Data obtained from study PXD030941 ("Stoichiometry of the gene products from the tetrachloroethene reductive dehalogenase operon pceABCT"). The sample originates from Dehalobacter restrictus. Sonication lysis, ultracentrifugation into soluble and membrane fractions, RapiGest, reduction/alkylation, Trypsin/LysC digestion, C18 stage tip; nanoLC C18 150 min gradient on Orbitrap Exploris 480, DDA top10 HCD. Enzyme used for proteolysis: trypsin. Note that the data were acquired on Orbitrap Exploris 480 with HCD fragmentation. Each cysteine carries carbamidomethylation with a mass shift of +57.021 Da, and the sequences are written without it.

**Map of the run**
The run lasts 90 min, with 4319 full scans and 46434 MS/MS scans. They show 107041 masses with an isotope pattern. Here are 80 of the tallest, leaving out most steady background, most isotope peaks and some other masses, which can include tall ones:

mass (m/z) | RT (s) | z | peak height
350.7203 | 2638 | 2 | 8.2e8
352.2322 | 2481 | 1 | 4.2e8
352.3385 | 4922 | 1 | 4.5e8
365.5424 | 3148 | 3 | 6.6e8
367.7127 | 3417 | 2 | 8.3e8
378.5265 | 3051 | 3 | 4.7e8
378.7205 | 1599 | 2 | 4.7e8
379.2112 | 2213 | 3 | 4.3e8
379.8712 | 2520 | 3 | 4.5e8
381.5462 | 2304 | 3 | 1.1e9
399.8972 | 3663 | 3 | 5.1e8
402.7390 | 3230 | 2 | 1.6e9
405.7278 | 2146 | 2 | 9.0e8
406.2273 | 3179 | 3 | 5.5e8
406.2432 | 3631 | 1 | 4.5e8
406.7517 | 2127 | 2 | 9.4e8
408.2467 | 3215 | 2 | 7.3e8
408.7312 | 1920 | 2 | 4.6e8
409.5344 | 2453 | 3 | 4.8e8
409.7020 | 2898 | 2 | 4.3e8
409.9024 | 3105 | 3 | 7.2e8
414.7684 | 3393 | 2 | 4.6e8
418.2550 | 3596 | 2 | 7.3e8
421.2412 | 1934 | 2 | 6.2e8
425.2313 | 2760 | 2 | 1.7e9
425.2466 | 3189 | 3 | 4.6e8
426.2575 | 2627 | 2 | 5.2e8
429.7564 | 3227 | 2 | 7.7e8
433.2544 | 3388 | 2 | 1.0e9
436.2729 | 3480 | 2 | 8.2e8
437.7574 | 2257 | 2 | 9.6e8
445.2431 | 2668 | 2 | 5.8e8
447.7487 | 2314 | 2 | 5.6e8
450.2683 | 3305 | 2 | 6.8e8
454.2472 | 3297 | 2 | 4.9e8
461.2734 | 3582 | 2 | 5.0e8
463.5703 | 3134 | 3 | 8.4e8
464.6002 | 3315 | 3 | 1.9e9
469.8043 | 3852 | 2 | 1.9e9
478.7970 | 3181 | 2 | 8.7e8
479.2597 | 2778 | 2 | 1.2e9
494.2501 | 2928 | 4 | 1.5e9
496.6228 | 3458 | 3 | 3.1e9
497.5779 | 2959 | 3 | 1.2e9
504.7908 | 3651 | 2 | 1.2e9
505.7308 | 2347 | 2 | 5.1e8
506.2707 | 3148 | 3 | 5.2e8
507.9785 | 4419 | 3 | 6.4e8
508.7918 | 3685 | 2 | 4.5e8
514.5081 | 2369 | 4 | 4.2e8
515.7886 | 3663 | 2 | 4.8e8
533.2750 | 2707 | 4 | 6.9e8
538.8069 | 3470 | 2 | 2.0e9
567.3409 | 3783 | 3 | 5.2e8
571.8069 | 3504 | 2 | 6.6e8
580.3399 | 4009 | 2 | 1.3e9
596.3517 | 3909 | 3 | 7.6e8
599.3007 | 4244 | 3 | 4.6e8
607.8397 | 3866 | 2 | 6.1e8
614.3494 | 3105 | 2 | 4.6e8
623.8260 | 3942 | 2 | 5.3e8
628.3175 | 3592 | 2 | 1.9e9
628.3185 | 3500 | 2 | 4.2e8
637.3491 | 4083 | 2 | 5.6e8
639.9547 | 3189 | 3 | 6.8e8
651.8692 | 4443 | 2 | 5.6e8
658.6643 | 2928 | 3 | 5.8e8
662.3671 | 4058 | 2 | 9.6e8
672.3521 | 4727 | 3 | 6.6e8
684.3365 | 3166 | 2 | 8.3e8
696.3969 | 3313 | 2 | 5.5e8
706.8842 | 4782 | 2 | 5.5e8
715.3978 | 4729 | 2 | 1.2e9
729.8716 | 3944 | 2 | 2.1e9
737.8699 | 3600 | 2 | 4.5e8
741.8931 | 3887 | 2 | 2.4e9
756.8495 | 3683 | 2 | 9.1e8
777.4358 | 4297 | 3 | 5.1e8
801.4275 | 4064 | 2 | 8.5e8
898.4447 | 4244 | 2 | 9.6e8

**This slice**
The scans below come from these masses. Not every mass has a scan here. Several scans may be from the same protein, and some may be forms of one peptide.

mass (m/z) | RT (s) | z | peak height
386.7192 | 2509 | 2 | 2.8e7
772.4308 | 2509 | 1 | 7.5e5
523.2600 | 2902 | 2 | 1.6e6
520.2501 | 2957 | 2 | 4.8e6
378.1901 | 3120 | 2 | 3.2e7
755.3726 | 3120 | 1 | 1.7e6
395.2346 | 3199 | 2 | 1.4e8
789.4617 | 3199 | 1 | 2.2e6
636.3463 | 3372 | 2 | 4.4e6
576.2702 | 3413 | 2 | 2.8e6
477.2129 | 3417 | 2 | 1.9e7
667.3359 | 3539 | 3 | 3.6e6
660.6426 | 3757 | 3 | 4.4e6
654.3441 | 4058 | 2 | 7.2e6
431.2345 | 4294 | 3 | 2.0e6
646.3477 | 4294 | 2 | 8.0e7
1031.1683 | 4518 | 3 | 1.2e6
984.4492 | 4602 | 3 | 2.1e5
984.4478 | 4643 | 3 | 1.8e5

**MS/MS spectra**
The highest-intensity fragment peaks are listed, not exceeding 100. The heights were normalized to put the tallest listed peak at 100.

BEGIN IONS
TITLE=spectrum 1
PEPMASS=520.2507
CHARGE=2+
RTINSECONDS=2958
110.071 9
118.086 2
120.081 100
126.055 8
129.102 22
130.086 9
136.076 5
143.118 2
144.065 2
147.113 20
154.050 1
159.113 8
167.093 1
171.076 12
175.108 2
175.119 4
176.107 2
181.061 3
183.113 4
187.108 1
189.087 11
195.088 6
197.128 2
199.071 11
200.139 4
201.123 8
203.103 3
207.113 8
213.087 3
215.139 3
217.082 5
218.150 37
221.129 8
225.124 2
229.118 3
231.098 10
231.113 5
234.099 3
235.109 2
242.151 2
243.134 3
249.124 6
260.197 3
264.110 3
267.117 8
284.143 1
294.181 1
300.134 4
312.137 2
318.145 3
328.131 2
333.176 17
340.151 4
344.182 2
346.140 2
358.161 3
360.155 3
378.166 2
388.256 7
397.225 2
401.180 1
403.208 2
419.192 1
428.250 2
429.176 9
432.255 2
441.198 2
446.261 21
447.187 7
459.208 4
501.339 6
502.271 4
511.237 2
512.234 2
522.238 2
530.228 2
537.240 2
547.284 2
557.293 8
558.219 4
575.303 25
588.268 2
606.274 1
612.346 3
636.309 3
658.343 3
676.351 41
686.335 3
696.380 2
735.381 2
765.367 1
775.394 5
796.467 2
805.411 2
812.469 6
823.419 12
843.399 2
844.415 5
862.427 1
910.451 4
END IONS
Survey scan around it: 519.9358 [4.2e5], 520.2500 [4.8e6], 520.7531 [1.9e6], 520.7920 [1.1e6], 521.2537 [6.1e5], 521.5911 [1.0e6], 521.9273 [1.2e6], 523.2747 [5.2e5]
Assignment: ESFTELDAK (high, 99%)
From: Leucine--tRNA ligase (leuS, A0A857DHK9)
Assigned peaks: 120.081: imm. F; 129.102: y1-H2O; 130.086: y1-NH3; 147.113: y1; 189.087: a2; 199.071: b2-H2O; 200.139: y2-H2O; 201.123: y2-NH3; 203.103: internal-TE-CO; 207.113: internal-SF-CO; 213.087: internal-TE-H2O; 215.139: internal-EL-CO; 217.082: b2; 218.150: y2; 221.129: internal-FT-CO; 225.124: internal-EL-H2O; 229.118: internal-LD; 231.098: internal-TE; 231.113: internal-FT-H2O; 235.109: internal-SF; 243.134: internal-EL; 249.124: internal-FT; 333.176: y3; 340.151: internal-ELD-H2O; 344.182: internal-TEL; 346.140: b3-H2O; 358.161: internal-ELD; 360.155: internal-FTE-H2O; 378.166: internal-FTE; 403.208: y7-H2O(2+); 428.250: y4-H2O; 446.261: y4; 447.187: b4-H2O; 459.208: internal-TELD; 557.293: y5-H2O; 575.303: y5; 658.343: y6-H2O; 676.351: y6; 805.411: y7-H2O; 823.419: y7; 910.451: y8

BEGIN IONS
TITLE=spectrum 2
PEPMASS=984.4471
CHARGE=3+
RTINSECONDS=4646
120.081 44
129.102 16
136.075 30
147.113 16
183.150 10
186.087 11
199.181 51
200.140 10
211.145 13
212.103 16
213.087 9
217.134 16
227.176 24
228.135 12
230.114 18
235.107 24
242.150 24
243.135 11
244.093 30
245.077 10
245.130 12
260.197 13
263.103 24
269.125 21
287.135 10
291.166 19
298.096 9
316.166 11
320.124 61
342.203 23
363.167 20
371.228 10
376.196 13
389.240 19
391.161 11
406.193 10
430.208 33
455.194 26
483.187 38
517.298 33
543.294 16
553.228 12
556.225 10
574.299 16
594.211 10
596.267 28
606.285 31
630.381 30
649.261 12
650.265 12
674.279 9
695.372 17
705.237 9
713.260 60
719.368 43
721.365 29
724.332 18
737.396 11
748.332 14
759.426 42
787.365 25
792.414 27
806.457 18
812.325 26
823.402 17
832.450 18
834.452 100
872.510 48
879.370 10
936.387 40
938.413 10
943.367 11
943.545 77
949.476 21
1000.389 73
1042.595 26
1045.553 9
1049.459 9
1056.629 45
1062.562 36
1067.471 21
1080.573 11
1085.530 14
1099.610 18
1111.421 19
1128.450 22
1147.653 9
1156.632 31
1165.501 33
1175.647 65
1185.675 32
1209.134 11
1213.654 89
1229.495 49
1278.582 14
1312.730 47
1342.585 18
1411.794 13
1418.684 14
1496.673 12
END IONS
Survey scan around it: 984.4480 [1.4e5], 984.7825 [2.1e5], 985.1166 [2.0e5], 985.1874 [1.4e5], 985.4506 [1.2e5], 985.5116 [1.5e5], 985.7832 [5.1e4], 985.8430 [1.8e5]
Assignment: DFGYLQVDEPFANLLTQGMVCM[Oxidation]DGSK (high, 99%)
From: Leucine--tRNA ligase (leuS, A0A857DHK9)
Assigned peaks: 120.081: imm. F; 129.102: y1-H2O; 136.075: imm. Y; 147.113: y1; 235.107: a2; 263.103: b2; 269.125: internal-TQG-H2O; 287.135: internal-TQG; 291.166: y3; 316.166: internal-PFA; 320.124: b3; 406.193: y4; 430.208: internal-PFAN; 455.194: a4; 483.187: b4; 543.294: internal-PFANL; 553.228: y5; 596.267: b5; 649.261: y6-CH4SO; 713.260: y6; 724.332: b6; 748.332: y7-CH4SO; 812.325: y7; 823.402: b7; 879.370: y8-CH4SO; 936.387: y9-CH4SO; 943.367: y8; 1000.389: y9; 1049.459: b9-H2O; 1067.471: b9; 1111.421: y10-NH3; 1128.450: y10; 1165.501: y11-CH4SO; 1229.495: y11; 1278.582: y12-CH4SO; 1342.585: y12; 1496.673: b13

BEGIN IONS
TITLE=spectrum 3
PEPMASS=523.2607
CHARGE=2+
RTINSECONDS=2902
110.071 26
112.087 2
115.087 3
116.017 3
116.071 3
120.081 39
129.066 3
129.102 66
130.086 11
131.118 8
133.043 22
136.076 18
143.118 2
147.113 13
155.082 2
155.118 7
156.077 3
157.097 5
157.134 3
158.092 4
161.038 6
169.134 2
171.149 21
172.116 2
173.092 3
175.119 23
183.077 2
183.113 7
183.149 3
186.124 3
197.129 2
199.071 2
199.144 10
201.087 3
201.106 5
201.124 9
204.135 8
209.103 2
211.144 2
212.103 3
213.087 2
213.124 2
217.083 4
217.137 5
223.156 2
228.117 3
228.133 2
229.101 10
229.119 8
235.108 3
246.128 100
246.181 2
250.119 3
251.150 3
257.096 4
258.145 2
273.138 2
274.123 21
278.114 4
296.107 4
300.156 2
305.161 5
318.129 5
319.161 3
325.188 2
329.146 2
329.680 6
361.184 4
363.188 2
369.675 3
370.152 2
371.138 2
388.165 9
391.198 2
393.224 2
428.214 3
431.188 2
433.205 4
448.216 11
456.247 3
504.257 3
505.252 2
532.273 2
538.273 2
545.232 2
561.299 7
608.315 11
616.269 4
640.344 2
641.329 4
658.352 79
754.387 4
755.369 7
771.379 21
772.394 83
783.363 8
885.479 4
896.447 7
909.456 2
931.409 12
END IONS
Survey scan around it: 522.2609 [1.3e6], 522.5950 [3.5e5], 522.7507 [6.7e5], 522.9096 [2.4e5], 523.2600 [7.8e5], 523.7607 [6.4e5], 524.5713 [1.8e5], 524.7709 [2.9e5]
Assignment: CINPLSGER (high, 99%)
From: Leucine--tRNA ligase (leuS, A0A857DHK9)
Assigned peaks: 112.087: imm. R-NH3; 133.043: a1; 158.092: y1-NH3; 175.119: y1; 183.113: internal-LS-H2O; 183.149: internal-PL-CO; 201.124: internal-LS; 211.144: internal-PL; 212.103: internal-NP; 228.133: internal-IN; 246.128: a2; 258.145: internal-LSG; 274.123: b2; 325.188: internal-INP; 329.680: y6(2+); 361.184: y3; 370.152: b3-H2O; 371.138: b3-NH3; 388.165: b3; 431.188: y4-NH3; 448.216: y4; 561.299: y5; 640.344: y6-H2O; 641.329: y6-NH3; 658.352: y6; 754.387: y7-H2O; 755.369: y7-NH3; 772.394: y7; 885.479: y8

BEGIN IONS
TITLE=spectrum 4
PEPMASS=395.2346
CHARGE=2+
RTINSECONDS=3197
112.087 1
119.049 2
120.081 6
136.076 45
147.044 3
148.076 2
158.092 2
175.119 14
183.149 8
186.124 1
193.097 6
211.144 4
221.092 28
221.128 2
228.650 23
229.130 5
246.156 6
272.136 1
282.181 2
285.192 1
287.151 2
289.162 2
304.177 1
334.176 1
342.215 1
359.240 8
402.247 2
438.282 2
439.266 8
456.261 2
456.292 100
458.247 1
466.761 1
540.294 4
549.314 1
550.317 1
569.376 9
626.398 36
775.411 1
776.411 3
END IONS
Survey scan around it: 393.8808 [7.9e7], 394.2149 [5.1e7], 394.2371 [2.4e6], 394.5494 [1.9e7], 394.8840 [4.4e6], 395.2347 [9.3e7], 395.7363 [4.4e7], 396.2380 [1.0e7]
Assignment: YGLPIAR (high, 99%)
From: Leucine--tRNA ligase (leuS, A0A857DHK9)
Assigned peaks: 112.087: imm. R-NH3; 136.076: imm. Y; 158.092: y1-NH3; 175.119: y1; 183.149: internal-LP-CO; 193.097: a2; 211.144: internal-LP; 221.092: b2; 228.650: y4(2+); 229.130: y2-NH3; 246.156: y2; 282.181: internal-PIA; 285.192: y5(2+); 334.176: b3; 342.215: y3-NH3; 359.240: y3; 438.282: y4-H2O; 439.266: y4-NH3; 456.292: y4; 569.376: y5; 626.398: y6

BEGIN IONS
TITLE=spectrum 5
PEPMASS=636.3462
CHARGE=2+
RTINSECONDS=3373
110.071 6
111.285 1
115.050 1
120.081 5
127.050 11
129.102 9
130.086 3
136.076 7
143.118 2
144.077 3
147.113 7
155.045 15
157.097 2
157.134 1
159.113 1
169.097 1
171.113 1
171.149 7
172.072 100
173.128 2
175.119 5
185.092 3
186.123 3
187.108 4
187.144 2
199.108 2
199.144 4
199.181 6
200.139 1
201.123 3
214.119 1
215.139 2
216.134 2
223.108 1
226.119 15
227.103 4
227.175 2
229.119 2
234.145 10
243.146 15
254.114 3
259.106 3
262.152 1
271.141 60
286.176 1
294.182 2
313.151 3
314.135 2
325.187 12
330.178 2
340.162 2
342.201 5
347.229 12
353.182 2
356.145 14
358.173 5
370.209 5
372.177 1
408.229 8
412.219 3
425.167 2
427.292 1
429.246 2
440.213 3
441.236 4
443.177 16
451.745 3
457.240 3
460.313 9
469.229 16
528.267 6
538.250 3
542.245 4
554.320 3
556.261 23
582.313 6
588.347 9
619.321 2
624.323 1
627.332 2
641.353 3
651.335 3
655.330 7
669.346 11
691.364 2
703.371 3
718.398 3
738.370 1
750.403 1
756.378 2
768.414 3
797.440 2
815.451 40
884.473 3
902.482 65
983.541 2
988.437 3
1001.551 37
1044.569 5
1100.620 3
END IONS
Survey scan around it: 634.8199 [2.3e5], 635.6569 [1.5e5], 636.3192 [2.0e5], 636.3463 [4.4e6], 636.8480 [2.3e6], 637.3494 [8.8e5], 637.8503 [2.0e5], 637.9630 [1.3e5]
Assignment: GNVVSPEEIISK (high, 99%)
From: Leucine--tRNA ligase (leuS, A0A857DHK9)
Assigned peaks: 129.102: y1-H2O; 130.086: y1-NH3; 144.077: a2; 147.113: y1; 155.045: b2-NH3; 157.097: internal-SP-CO; 159.113: internal-VS-CO; 169.097: internal-VS-H2O; 171.149: internal-VV-CO; 172.072: b2; 173.128: internal-IS-CO; 185.092: internal-SP; 186.123: internal-NV-CO; 187.108: internal-VS; 199.108: internal-PE-CO; 199.144: internal-VV; 199.181: internal-II-CO; 201.123: internal-IS; 214.119: internal-NV; 216.134: y2-H2O; 227.103: internal-PE; 227.175: internal-II; 234.145: y2; 243.146: a3; 254.114: b3-NH3; 271.141: b3; 286.176: internal-VVS; 314.135: internal-SPE; 347.229: y3; 353.182: b4-NH3; 356.145: internal-PEE; 370.209: b4; 372.177: internal-EEI; 408.229: y7(2+); 429.246: a5; 440.213: b5-NH3; 443.177: internal-SPEE; 451.745: y8(2+); 457.240: b5; 460.313: y4; 469.229: internal-PEEI; 582.313: internal-PEEII; 669.346: internal-PEEIIS; 718.398: y6; 797.440: y7-H2O; 815.451: y7; 884.473: y8-H2O; 902.482: y8; 983.541: y9-H2O; 1001.551: y9; 1100.620: y10

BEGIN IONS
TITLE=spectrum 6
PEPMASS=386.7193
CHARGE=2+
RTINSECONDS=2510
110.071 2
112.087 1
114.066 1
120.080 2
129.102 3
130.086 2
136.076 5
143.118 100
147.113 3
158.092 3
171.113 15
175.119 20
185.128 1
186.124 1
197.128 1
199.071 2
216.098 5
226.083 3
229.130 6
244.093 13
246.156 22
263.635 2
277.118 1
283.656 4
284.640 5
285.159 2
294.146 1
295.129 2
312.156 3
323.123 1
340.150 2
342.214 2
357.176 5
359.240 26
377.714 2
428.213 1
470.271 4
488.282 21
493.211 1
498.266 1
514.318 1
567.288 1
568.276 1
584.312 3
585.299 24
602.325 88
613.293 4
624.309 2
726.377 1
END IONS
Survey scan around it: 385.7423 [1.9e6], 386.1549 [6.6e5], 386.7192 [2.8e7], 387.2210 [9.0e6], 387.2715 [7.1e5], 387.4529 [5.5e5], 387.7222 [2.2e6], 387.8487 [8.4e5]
Assignment: GLNEIAR (fairly high, 95%)
From: Leucine--tRNA ligase (leuS, A0A857DHK9)
Assigned peaks: 112.087: imm. R-NH3; 143.118: a2; 158.092: y1-NH3; 171.113: b2; 175.119: y1; 185.128: internal-IA; 216.098: internal-NE-CO; 226.083: internal-NE-H2O; 229.130: y2-NH3; 244.093: internal-NE; 246.156: y2; 285.159: b3; 342.214: y3-NH3; 357.176: internal-LNE; 359.240: y3; 377.714: p-H2O(2+); 428.213: internal-NEIA; 470.271: y4-H2O; 488.282: y4; 584.312: y5-H2O; 585.299: y5-NH3; 602.325: y5

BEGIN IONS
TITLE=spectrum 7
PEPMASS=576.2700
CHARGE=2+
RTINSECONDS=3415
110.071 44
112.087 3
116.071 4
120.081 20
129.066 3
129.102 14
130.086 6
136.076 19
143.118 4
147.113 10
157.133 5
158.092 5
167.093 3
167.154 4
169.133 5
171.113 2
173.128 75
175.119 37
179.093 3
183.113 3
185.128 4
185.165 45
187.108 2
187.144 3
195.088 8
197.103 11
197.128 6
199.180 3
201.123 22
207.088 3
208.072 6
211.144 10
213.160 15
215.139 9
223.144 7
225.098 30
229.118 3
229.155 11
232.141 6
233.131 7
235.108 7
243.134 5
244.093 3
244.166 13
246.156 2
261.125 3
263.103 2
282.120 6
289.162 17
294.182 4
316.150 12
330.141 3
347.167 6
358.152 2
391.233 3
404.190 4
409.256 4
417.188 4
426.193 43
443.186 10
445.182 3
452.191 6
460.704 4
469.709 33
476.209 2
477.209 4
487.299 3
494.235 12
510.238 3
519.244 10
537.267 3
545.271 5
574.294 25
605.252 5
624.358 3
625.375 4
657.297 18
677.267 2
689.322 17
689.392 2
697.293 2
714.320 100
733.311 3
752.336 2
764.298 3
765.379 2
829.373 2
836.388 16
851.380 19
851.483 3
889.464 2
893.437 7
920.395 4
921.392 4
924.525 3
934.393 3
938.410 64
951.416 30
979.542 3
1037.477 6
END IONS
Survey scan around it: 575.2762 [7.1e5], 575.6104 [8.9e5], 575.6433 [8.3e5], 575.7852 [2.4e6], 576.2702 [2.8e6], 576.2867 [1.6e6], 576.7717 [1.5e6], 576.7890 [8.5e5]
Assignment: SLDFDGLDNR (high, 99%)
From: Leucine--tRNA ligase (leuS, A0A857DHK9)
Assigned peaks: 112.087: imm. R-NH3; 120.081: imm. F; 158.092: y1-NH3; 173.128: a2; 175.119: y1; 183.113: b2-H2O; 201.123: b2; 289.162: y2; 316.150: b3; 404.190: y3; 476.209: y8(2+); 574.294: y5; 689.322: y6; 836.388: y7; 934.393: y8-NH3; 951.416: y8

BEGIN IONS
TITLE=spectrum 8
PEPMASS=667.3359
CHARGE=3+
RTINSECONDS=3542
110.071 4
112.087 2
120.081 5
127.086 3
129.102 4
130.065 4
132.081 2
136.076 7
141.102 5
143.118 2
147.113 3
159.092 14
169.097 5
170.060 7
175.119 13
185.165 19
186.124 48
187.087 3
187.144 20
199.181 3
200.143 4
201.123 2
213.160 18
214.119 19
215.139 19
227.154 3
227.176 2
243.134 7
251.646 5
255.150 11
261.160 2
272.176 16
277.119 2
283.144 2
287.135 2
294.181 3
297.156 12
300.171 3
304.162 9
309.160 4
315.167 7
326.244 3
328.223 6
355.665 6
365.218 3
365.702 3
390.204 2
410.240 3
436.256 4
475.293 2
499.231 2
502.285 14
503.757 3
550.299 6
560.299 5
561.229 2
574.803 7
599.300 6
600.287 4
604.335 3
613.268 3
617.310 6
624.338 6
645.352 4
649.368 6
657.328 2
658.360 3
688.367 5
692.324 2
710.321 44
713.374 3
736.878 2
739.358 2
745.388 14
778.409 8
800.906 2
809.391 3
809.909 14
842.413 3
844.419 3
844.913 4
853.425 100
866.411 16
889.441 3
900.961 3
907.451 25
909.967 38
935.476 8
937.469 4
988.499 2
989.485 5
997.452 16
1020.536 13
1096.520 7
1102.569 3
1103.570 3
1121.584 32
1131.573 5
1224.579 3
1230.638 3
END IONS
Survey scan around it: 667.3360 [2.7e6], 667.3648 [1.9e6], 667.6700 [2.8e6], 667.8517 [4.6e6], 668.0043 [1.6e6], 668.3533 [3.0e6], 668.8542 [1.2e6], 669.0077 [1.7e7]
Assignment: VLLEYGTGAVMGVPGHDER (high, 99%)
From: Leucine--tRNA ligase (leuS, A0A857DHK9)
Assigned peaks: 110.071: imm. H; 112.087: imm. R-NH3; 136.076: imm. Y; 175.119: y1; 185.165: a2; 213.160: b2; 287.135: y2-NH3; 304.162: y2; 326.244: b3; 355.665: y6(2+); 499.231: y9(2+); 613.268: y5; 710.321: y6; 809.391: y7; 866.411: y8; 997.452: y9; 1096.520: y10; 1224.579: y12

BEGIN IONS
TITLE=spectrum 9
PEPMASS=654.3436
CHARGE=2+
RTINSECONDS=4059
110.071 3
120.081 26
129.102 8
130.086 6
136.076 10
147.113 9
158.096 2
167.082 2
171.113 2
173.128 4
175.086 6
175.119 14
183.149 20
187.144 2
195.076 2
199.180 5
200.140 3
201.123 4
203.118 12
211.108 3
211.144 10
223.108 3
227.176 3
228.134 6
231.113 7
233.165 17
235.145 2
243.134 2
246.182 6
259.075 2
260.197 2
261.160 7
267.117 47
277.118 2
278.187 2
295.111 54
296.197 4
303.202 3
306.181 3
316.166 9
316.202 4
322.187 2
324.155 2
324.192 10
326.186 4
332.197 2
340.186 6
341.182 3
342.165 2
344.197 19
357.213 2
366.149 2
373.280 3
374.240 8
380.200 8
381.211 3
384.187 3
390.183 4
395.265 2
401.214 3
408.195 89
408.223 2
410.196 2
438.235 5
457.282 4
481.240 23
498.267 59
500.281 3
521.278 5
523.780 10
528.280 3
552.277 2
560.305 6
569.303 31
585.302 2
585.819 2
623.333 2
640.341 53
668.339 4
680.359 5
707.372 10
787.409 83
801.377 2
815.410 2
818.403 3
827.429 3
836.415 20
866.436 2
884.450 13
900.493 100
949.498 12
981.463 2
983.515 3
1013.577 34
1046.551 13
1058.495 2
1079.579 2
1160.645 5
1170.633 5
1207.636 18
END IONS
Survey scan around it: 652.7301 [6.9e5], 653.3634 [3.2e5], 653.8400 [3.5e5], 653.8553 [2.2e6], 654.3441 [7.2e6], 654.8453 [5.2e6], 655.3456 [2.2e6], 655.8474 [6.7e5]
Assignment: M[Oxidation]FILFAAPPER (high, 99%)
From: Leucine--tRNA ligase (leuS, A0A857DHK9)
Assigned peaks: 120.081: imm. F; 175.119: y1; 199.180: internal-IL-CO; 227.176: internal-IL; 231.113: b2-CH4SO; 267.117: a2; 295.111: b2; 324.155: internal-PPE; 332.197: internal-LFA; 344.197: b3-CH4SO; 380.200: a3; 384.187: y3-NH3; 390.183: b3-H2O; 401.214: y3; 408.195: b3; 457.282: b4-CH4SO; 481.240: y4-NH3; 498.267: y4; 521.278: b4; 552.277: y5-NH3; 569.303: y5; 640.341: y6; 787.409: y7; 900.493: y8; 1013.577: y9; 1160.645: y10
Looks chimeric with: FLPLEFGEAGVK, charge 2, m/z 653.86; its peaks: 147.113: y1; 246.182: y2; 261.160: b2; 303.202: y3; 374.240: y4; 560.305: y6; 707.372: y7; 836.415: y8; 949.498: y9; 1046.551: y10

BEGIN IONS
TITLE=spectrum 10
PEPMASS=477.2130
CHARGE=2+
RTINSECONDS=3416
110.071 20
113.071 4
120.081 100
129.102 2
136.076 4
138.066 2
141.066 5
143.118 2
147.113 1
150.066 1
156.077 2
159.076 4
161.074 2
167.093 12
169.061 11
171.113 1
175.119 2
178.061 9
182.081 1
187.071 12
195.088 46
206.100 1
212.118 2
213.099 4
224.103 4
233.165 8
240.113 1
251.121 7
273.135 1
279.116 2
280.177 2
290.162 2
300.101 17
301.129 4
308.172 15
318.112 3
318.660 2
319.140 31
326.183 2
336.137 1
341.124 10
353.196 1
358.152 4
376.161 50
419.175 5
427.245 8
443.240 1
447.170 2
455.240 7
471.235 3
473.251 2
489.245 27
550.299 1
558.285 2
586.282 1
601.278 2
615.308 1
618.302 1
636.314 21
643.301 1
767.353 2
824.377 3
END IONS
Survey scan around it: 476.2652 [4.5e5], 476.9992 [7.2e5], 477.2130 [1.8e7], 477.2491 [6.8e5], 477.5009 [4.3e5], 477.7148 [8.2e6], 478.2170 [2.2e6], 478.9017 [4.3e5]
Assignment: EGMFIGHY (high, 99%)
From: Leucine--tRNA ligase (leuS, A0A857DHK9)
Assigned peaks: 110.071: imm. H; 120.081: imm. F; 136.076: imm. Y; 143.118: internal-IG-CO; 159.076: a2; 167.093: internal-GH-CO; 169.061: b2-H2O; 171.113: internal-IG; 182.081: y1; 187.071: b2; 195.088: internal-GH; 251.121: internal-MF-CO; 279.116: internal-MF; 300.101: b3-H2O; 301.129: y2-H2O; 308.172: internal-IGH; 318.112: b3; 318.660: y5(2+); 319.140: y2; 336.137: internal-GMF; 358.152: y3-H2O; 376.161: y3; 447.170: b4-H2O; 455.240: internal-FIGH; 471.235: y4-H2O; 489.245: y4; 636.314: y5; 767.353: y6; 824.377: y7

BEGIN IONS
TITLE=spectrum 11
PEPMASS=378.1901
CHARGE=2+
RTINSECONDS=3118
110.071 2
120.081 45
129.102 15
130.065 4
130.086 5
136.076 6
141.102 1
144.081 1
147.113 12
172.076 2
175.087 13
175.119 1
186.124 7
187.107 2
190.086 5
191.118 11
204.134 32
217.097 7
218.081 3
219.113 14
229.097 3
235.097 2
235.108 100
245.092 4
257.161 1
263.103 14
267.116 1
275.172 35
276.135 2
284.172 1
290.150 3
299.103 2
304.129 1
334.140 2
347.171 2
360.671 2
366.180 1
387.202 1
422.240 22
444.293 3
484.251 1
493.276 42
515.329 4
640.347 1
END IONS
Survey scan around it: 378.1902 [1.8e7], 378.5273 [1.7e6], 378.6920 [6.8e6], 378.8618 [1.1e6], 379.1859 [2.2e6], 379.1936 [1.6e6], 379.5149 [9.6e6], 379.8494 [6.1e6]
Assignment: DFAFAGK (high, 99%)
From: Leucine--tRNA ligase (leuS, A0A857DHK9)
Assigned peaks: 120.081: imm. F; 129.102: y1-H2O; 130.086: y1-NH3; 147.113: y1; 186.124: y2-H2O; 187.107: y2-NH3; 191.118: internal-FA-CO; 204.134: y2; 219.113: internal-FA; 235.108: a2; 245.092: b2-H2O; 257.161: y3-H2O; 263.103: b2; 275.172: y3; 276.135: internal-FAG; 290.150: internal-AFA; 334.140: b3; 347.171: internal-AFAG; 366.180: internal-FAF; 422.240: y4; 493.276: y5; 640.347: y6

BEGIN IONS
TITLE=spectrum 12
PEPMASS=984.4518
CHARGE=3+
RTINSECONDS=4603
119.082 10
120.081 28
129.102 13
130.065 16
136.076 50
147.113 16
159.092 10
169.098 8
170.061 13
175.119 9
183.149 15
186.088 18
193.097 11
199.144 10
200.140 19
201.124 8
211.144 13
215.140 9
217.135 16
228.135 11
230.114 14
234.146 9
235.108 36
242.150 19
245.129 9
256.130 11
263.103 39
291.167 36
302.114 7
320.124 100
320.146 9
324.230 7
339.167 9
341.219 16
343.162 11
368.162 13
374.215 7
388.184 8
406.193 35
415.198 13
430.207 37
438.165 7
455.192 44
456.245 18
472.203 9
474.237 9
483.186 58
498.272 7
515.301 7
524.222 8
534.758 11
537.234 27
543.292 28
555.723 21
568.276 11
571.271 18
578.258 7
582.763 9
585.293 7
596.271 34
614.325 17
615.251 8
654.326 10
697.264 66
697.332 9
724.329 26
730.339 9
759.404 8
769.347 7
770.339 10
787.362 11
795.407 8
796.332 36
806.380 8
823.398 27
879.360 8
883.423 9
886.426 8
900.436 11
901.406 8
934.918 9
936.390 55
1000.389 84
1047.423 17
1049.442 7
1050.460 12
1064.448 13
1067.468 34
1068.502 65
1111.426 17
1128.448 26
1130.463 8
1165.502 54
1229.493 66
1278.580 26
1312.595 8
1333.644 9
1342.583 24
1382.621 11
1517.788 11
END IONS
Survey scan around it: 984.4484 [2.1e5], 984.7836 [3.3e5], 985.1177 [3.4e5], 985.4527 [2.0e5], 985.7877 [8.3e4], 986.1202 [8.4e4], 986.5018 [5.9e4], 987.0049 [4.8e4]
Same precursor as scan 2. A modification may sit on another residue here, which would move the fragments between the two sites. Shared peaks include that scan's b9, y1, y3, y4, y9, y10, y11 and y12.
Assignment: DFGYLQVDEPFANLLTQGM[Oxidation]VCMDGSK (high, 99%)
From: Leucine--tRNA ligase (leuS, A0A857DHK9)
Assigned peaks: 120.081: imm. F; 129.102: y1-H2O; 136.076: imm. Y; 147.113: y1; 186.088: internal-AN; 200.140: internal-QV-CO; 215.140: internal-LT; 217.135: internal-PF-CO; 228.135: internal-QV; 230.114: internal-TQ; 234.146: y2; 235.108: a2; 242.150: internal-LQ; 245.129: internal-PF; 263.103: b2; 291.167: y3; 302.114: b3-H2O; 320.124: b3; 341.219: internal-LQV; 343.162: internal-QVD; 368.162: internal-FGY; 388.184: y4-H2O; 406.193: y4; 430.207: internal-PFAN; 455.192: a4; 456.245: internal-LQVD; 472.203: internal-QVDE; 483.186: b4; 537.234: y5; 543.292: internal-PFANL; 555.723: y10-H2O(2+); 568.276: a5; 578.258: b5-H2O; 596.271: b5; 615.251: y11(2+); 697.264: y6; 724.329: b6; 795.407: a7; 796.332: y7; 823.398: b7; 936.390: y9-CH4SO; 1000.389: y9; 1064.448: y10-CH4SO; 1067.468: b9; 1111.426: y10-NH3; 1128.448: y10; 1165.502: y11-CH4SO; 1229.493: y11; 1278.580: y12-CH4SO; 1342.583: y12; 1382.621: b12

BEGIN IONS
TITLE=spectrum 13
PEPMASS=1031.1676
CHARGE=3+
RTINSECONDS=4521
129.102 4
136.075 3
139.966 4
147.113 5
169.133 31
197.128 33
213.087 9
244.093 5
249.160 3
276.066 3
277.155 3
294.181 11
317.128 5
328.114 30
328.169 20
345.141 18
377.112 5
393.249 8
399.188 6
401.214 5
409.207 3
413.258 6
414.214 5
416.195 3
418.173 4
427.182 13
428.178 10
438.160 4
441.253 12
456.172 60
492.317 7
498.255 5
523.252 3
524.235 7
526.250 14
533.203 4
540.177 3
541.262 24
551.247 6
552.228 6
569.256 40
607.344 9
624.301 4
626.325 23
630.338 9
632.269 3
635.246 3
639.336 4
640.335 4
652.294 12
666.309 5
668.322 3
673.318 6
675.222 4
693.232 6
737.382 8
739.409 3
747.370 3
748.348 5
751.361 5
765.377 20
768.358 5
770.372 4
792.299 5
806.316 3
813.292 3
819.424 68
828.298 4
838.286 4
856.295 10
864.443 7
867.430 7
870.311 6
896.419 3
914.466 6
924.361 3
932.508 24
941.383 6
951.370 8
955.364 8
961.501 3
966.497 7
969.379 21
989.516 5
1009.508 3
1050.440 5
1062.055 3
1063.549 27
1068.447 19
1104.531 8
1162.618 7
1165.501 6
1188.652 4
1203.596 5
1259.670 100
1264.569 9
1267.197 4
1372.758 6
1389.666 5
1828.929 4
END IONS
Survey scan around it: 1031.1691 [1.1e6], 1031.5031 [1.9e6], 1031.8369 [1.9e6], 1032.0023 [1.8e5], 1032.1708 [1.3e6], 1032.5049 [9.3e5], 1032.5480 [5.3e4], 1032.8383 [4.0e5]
Assignment: IYCDTCGVVPVPDDQLPVMLPDDVVFK (high, 99%)
From: Leucine--tRNA ligase (leuS, A0A857DHK9)
Assigned peaks: 129.102: y1-H2O; 136.075: imm. Y; 147.113: y1; 197.128: y3(2+); 213.087: internal-PD; 244.093: internal-DQ; 249.160: a2; 276.066: internal-CD; 277.155: b2; 294.181: y2; 317.128: internal-CGV; 328.114: internal-PDD; 328.169: internal-PVM; 377.112: internal-CDT; 393.249: y3; 401.214: y7-H2O(2+); 409.207: internal-PVPD; 416.195: internal-CGVV; 418.173: internal-TCGV; 427.182: internal-VPDD; 441.253: internal-LPVM; 456.172: internal-PDDQ; 492.317: y4; 524.235: internal-PVPDD; 526.250: internal-PDDVV; 540.177: internal-YCDT; 569.256: internal-PDDQL; 607.344: y5; 630.338: y11(2+); 635.246: b5-H2O; 652.294: internal-PVPDDQ; 666.309: internal-PDDQLP; 673.318: internal-PDDVVF; 813.292: b6; 819.424: y7; 870.311: b7; 914.466: y16(2+); 932.508: y8; 941.383: a8; 951.370: b8-H2O; 969.379: b8; 1050.440: b9-H2O; 1062.055: y19(2+); 1063.549: y9; 1068.447: b9; 1162.618: y10; 1165.501: b10; 1259.670: y11; 1264.569: b11; 1372.758: y12

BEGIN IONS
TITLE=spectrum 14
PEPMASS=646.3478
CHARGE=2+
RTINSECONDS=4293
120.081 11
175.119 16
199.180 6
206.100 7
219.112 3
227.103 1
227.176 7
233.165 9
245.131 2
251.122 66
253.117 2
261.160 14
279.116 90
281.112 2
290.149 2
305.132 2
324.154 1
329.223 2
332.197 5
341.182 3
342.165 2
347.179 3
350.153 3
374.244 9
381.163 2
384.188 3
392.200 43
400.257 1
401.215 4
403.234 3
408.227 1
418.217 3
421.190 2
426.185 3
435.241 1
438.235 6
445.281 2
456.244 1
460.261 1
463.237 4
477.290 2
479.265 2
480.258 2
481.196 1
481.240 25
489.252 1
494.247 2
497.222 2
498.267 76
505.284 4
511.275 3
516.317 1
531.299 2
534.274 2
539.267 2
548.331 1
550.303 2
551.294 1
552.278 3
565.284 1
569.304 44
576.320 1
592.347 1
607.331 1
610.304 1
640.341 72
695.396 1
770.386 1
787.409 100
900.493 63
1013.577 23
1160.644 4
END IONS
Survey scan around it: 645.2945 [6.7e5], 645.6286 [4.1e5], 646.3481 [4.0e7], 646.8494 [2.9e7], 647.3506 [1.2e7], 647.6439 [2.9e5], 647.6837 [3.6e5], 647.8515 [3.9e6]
Against scan 9, this peptide measures about 15.99 Da lighter. Shared peaks include that scan's y3, y4, y5, y6, y7, y8, y9 and y10. Shifted by that mass: that scan's b2 to 279.116, b3 to 392.200, b4 to 505.284.
Assignment: MFILFAAPPER (high, 99%)
From: Leucine--tRNA ligase (leuS, A0A857DHK9)
Assigned peaks: 120.081: imm. F; 175.119: y1; 199.180: internal-IL-CO; 219.112: internal-FA; 227.103: internal-PE; 227.176: internal-IL; 233.165: internal-FI-CO; 251.122: a2; 261.160: internal-FI; 279.116: b2; 290.149: internal-FAA; 324.154: internal-PPE; 332.197: internal-LFA; 374.244: internal-FIL; 384.188: y3-NH3; 392.200: b3; 401.215: y3; 403.234: internal-LFAA; 445.281: internal-ILFA; 477.290: a4; 480.258: y4-H2O; 481.240: y4-NH3; 498.267: y4; 505.284: b4; 551.294: y5-H2O; 552.278: y5-NH3; 569.304: y5; 640.341: y6; 770.386: y7-NH3; 787.409: y7; 900.493: y8; 1013.577: y9; 1160.644: y10

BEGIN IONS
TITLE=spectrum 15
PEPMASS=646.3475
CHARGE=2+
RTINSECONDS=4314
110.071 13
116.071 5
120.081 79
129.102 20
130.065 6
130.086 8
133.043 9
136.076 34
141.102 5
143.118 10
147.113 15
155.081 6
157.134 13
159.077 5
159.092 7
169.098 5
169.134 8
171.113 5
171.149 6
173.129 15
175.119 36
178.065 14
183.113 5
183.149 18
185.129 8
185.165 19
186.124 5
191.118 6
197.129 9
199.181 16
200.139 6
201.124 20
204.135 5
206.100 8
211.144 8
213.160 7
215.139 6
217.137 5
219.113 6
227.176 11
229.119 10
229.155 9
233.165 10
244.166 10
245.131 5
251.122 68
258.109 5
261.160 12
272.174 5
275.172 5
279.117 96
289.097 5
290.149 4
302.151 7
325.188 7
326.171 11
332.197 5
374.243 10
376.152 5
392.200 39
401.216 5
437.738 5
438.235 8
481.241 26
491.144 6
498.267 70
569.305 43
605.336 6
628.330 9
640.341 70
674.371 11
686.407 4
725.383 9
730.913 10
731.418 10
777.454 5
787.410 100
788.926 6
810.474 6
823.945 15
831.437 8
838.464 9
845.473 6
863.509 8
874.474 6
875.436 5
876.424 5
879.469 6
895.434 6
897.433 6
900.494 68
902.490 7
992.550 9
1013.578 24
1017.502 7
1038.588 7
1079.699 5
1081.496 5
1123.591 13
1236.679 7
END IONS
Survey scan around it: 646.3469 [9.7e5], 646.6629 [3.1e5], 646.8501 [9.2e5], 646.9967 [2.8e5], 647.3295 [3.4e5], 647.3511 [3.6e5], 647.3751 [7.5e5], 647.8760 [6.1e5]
Same precursor as scan 14 and at about the same time. Shared peaks include that scan's y1, y3, y4, y5, y6, y7, y8 and y9.
Assignment: MFILFAAPPER (high, 99%)
From: Leucine--tRNA ligase (leuS, A0A857DHK9)
Assigned peaks: 120.081: imm. F; 141.102: internal-AP-CO; 169.098: internal-AP; 175.119: y1; 191.118: internal-FA-CO; 199.181: internal-IL-CO; 219.113: internal-FA; 227.176: internal-IL; 233.165: internal-FI-CO; 251.122: a2; 261.160: internal-FI; 279.117: b2; 290.149: internal-FAA; 332.197: internal-LFA; 374.243: internal-FIL; 392.200: b3; 401.216: y3; 481.241: y4-NH3; 498.267: y4; 569.305: y5; 640.341: y6; 787.410: y7; 900.494: y8; 1013.578: y9

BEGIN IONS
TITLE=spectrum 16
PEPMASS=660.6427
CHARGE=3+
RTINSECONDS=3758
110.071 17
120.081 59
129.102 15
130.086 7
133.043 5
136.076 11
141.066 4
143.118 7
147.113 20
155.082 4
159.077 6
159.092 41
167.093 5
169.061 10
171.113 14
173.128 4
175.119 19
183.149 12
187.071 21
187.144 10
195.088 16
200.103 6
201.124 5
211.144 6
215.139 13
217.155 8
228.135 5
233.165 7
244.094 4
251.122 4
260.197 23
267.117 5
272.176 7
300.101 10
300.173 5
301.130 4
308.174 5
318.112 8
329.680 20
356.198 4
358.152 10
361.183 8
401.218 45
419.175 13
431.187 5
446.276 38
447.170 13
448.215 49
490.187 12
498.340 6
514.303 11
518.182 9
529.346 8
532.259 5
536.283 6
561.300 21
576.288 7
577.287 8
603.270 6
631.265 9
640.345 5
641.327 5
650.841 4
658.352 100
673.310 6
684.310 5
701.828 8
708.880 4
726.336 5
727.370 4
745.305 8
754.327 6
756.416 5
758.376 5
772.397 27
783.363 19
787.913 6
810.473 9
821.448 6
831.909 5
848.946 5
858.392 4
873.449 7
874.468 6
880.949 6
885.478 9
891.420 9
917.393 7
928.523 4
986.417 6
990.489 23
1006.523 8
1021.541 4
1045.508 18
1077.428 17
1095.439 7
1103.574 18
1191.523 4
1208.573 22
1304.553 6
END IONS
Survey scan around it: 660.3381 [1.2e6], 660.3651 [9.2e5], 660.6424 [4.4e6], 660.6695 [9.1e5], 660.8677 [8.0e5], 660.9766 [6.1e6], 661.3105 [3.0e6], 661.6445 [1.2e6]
Against scan 3, the neutral mass is about 934.40 Da heavier. Recurring here: scan 3's y1, y3, y4, y5, y6, y6(2+), y7 and y8.
Assignment: EGMFIGHYCINPLSGER (high, 99%)
From: Leucine--tRNA ligase (leuS, A0A857DHK9)
Assigned peaks: 110.071: imm. H; 120.081: imm. F; 133.043: imm. C(cam); 136.076: imm. Y; 143.118: internal-IG-CO; 159.077: a2; 167.093: internal-GH-CO; 169.061: b2-H2O; 171.113: internal-IG; 173.128: internal-LS-CO; 175.119: y1; 183.149: internal-PL-CO; 187.071: b2; 195.088: internal-GH; 201.124: internal-LS; 211.144: internal-PL; 228.135: internal-IN; 300.101: b3-H2O; 301.130: internal-HY; 308.174: internal-IGH; 318.112: b3; 329.680: y6(2+); 358.152: internal-GHY; 361.183: y3; 431.187: y4-NH3; 447.170: b4-H2O; 448.215: y4; 518.182: internal-GHYC; 561.300: y5; 640.345: y6-H2O; 641.327: y6-NH3; 658.352: y6; 701.828: y12(2+); 754.327: b7-H2O; 758.376: y13(2+); 772.397: y7; 831.909: y14(2+); 885.478: y8; 917.393: b8-H2O; 1045.508: y9; 1077.428: b9-H2O; 1095.439: b9; 1208.573: y10; 1304.553: b11-H2O

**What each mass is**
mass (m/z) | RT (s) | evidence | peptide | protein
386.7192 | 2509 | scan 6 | GLNEIAR | leuS
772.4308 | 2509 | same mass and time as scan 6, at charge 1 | GLNEIAR | leuS
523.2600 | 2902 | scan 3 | CINPLSGER | leuS
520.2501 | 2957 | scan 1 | ESFTELDAK | leuS
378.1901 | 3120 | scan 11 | DFAFAGK | leuS
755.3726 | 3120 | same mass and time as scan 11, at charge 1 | DFAFAGK | leuS
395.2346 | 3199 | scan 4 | YGLPIAR | leuS
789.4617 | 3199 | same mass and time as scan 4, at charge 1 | YGLPIAR | leuS
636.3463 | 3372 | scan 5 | GNVVSPEEIISK | leuS
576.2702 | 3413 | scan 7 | SLDFDGLDNR | leuS
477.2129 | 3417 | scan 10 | EGMFIGHY | leuS
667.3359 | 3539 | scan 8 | VLLEYGTGAVMGVPGHDER | leuS
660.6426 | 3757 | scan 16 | EGMFIGHYCINPLSGER | leuS
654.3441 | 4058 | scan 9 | M[Oxidation]FILFAAPPER | leuS
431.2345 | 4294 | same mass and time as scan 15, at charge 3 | MFILFAAPPER | leuS
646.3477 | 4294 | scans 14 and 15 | MFILFAAPPER | leuS
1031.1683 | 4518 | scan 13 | IYCDTCGVVPVPDDQLPVMLPDDVVFK | leuS
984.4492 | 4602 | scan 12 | DFGYLQVDEPFANLLTQGM[Oxidation]VCMDGSK | leuS
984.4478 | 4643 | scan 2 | DFGYLQVDEPFANLLTQGMVCM[Oxidation]DGSK | leuS

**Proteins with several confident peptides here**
- Scans 1, 2, 3, 4, 5, 6, 7, 8, 9, 10, 11, 12, 13, 14, 15 and 16: 13 peptides of Leucine--tRNA ligase (leuS, A0A857DHK9). These scans cover residues 290-296, 304-320, 329-361, 390-399, 441-467, 558-583, 589-600, 608-618 and 659-667 of its 830 residues.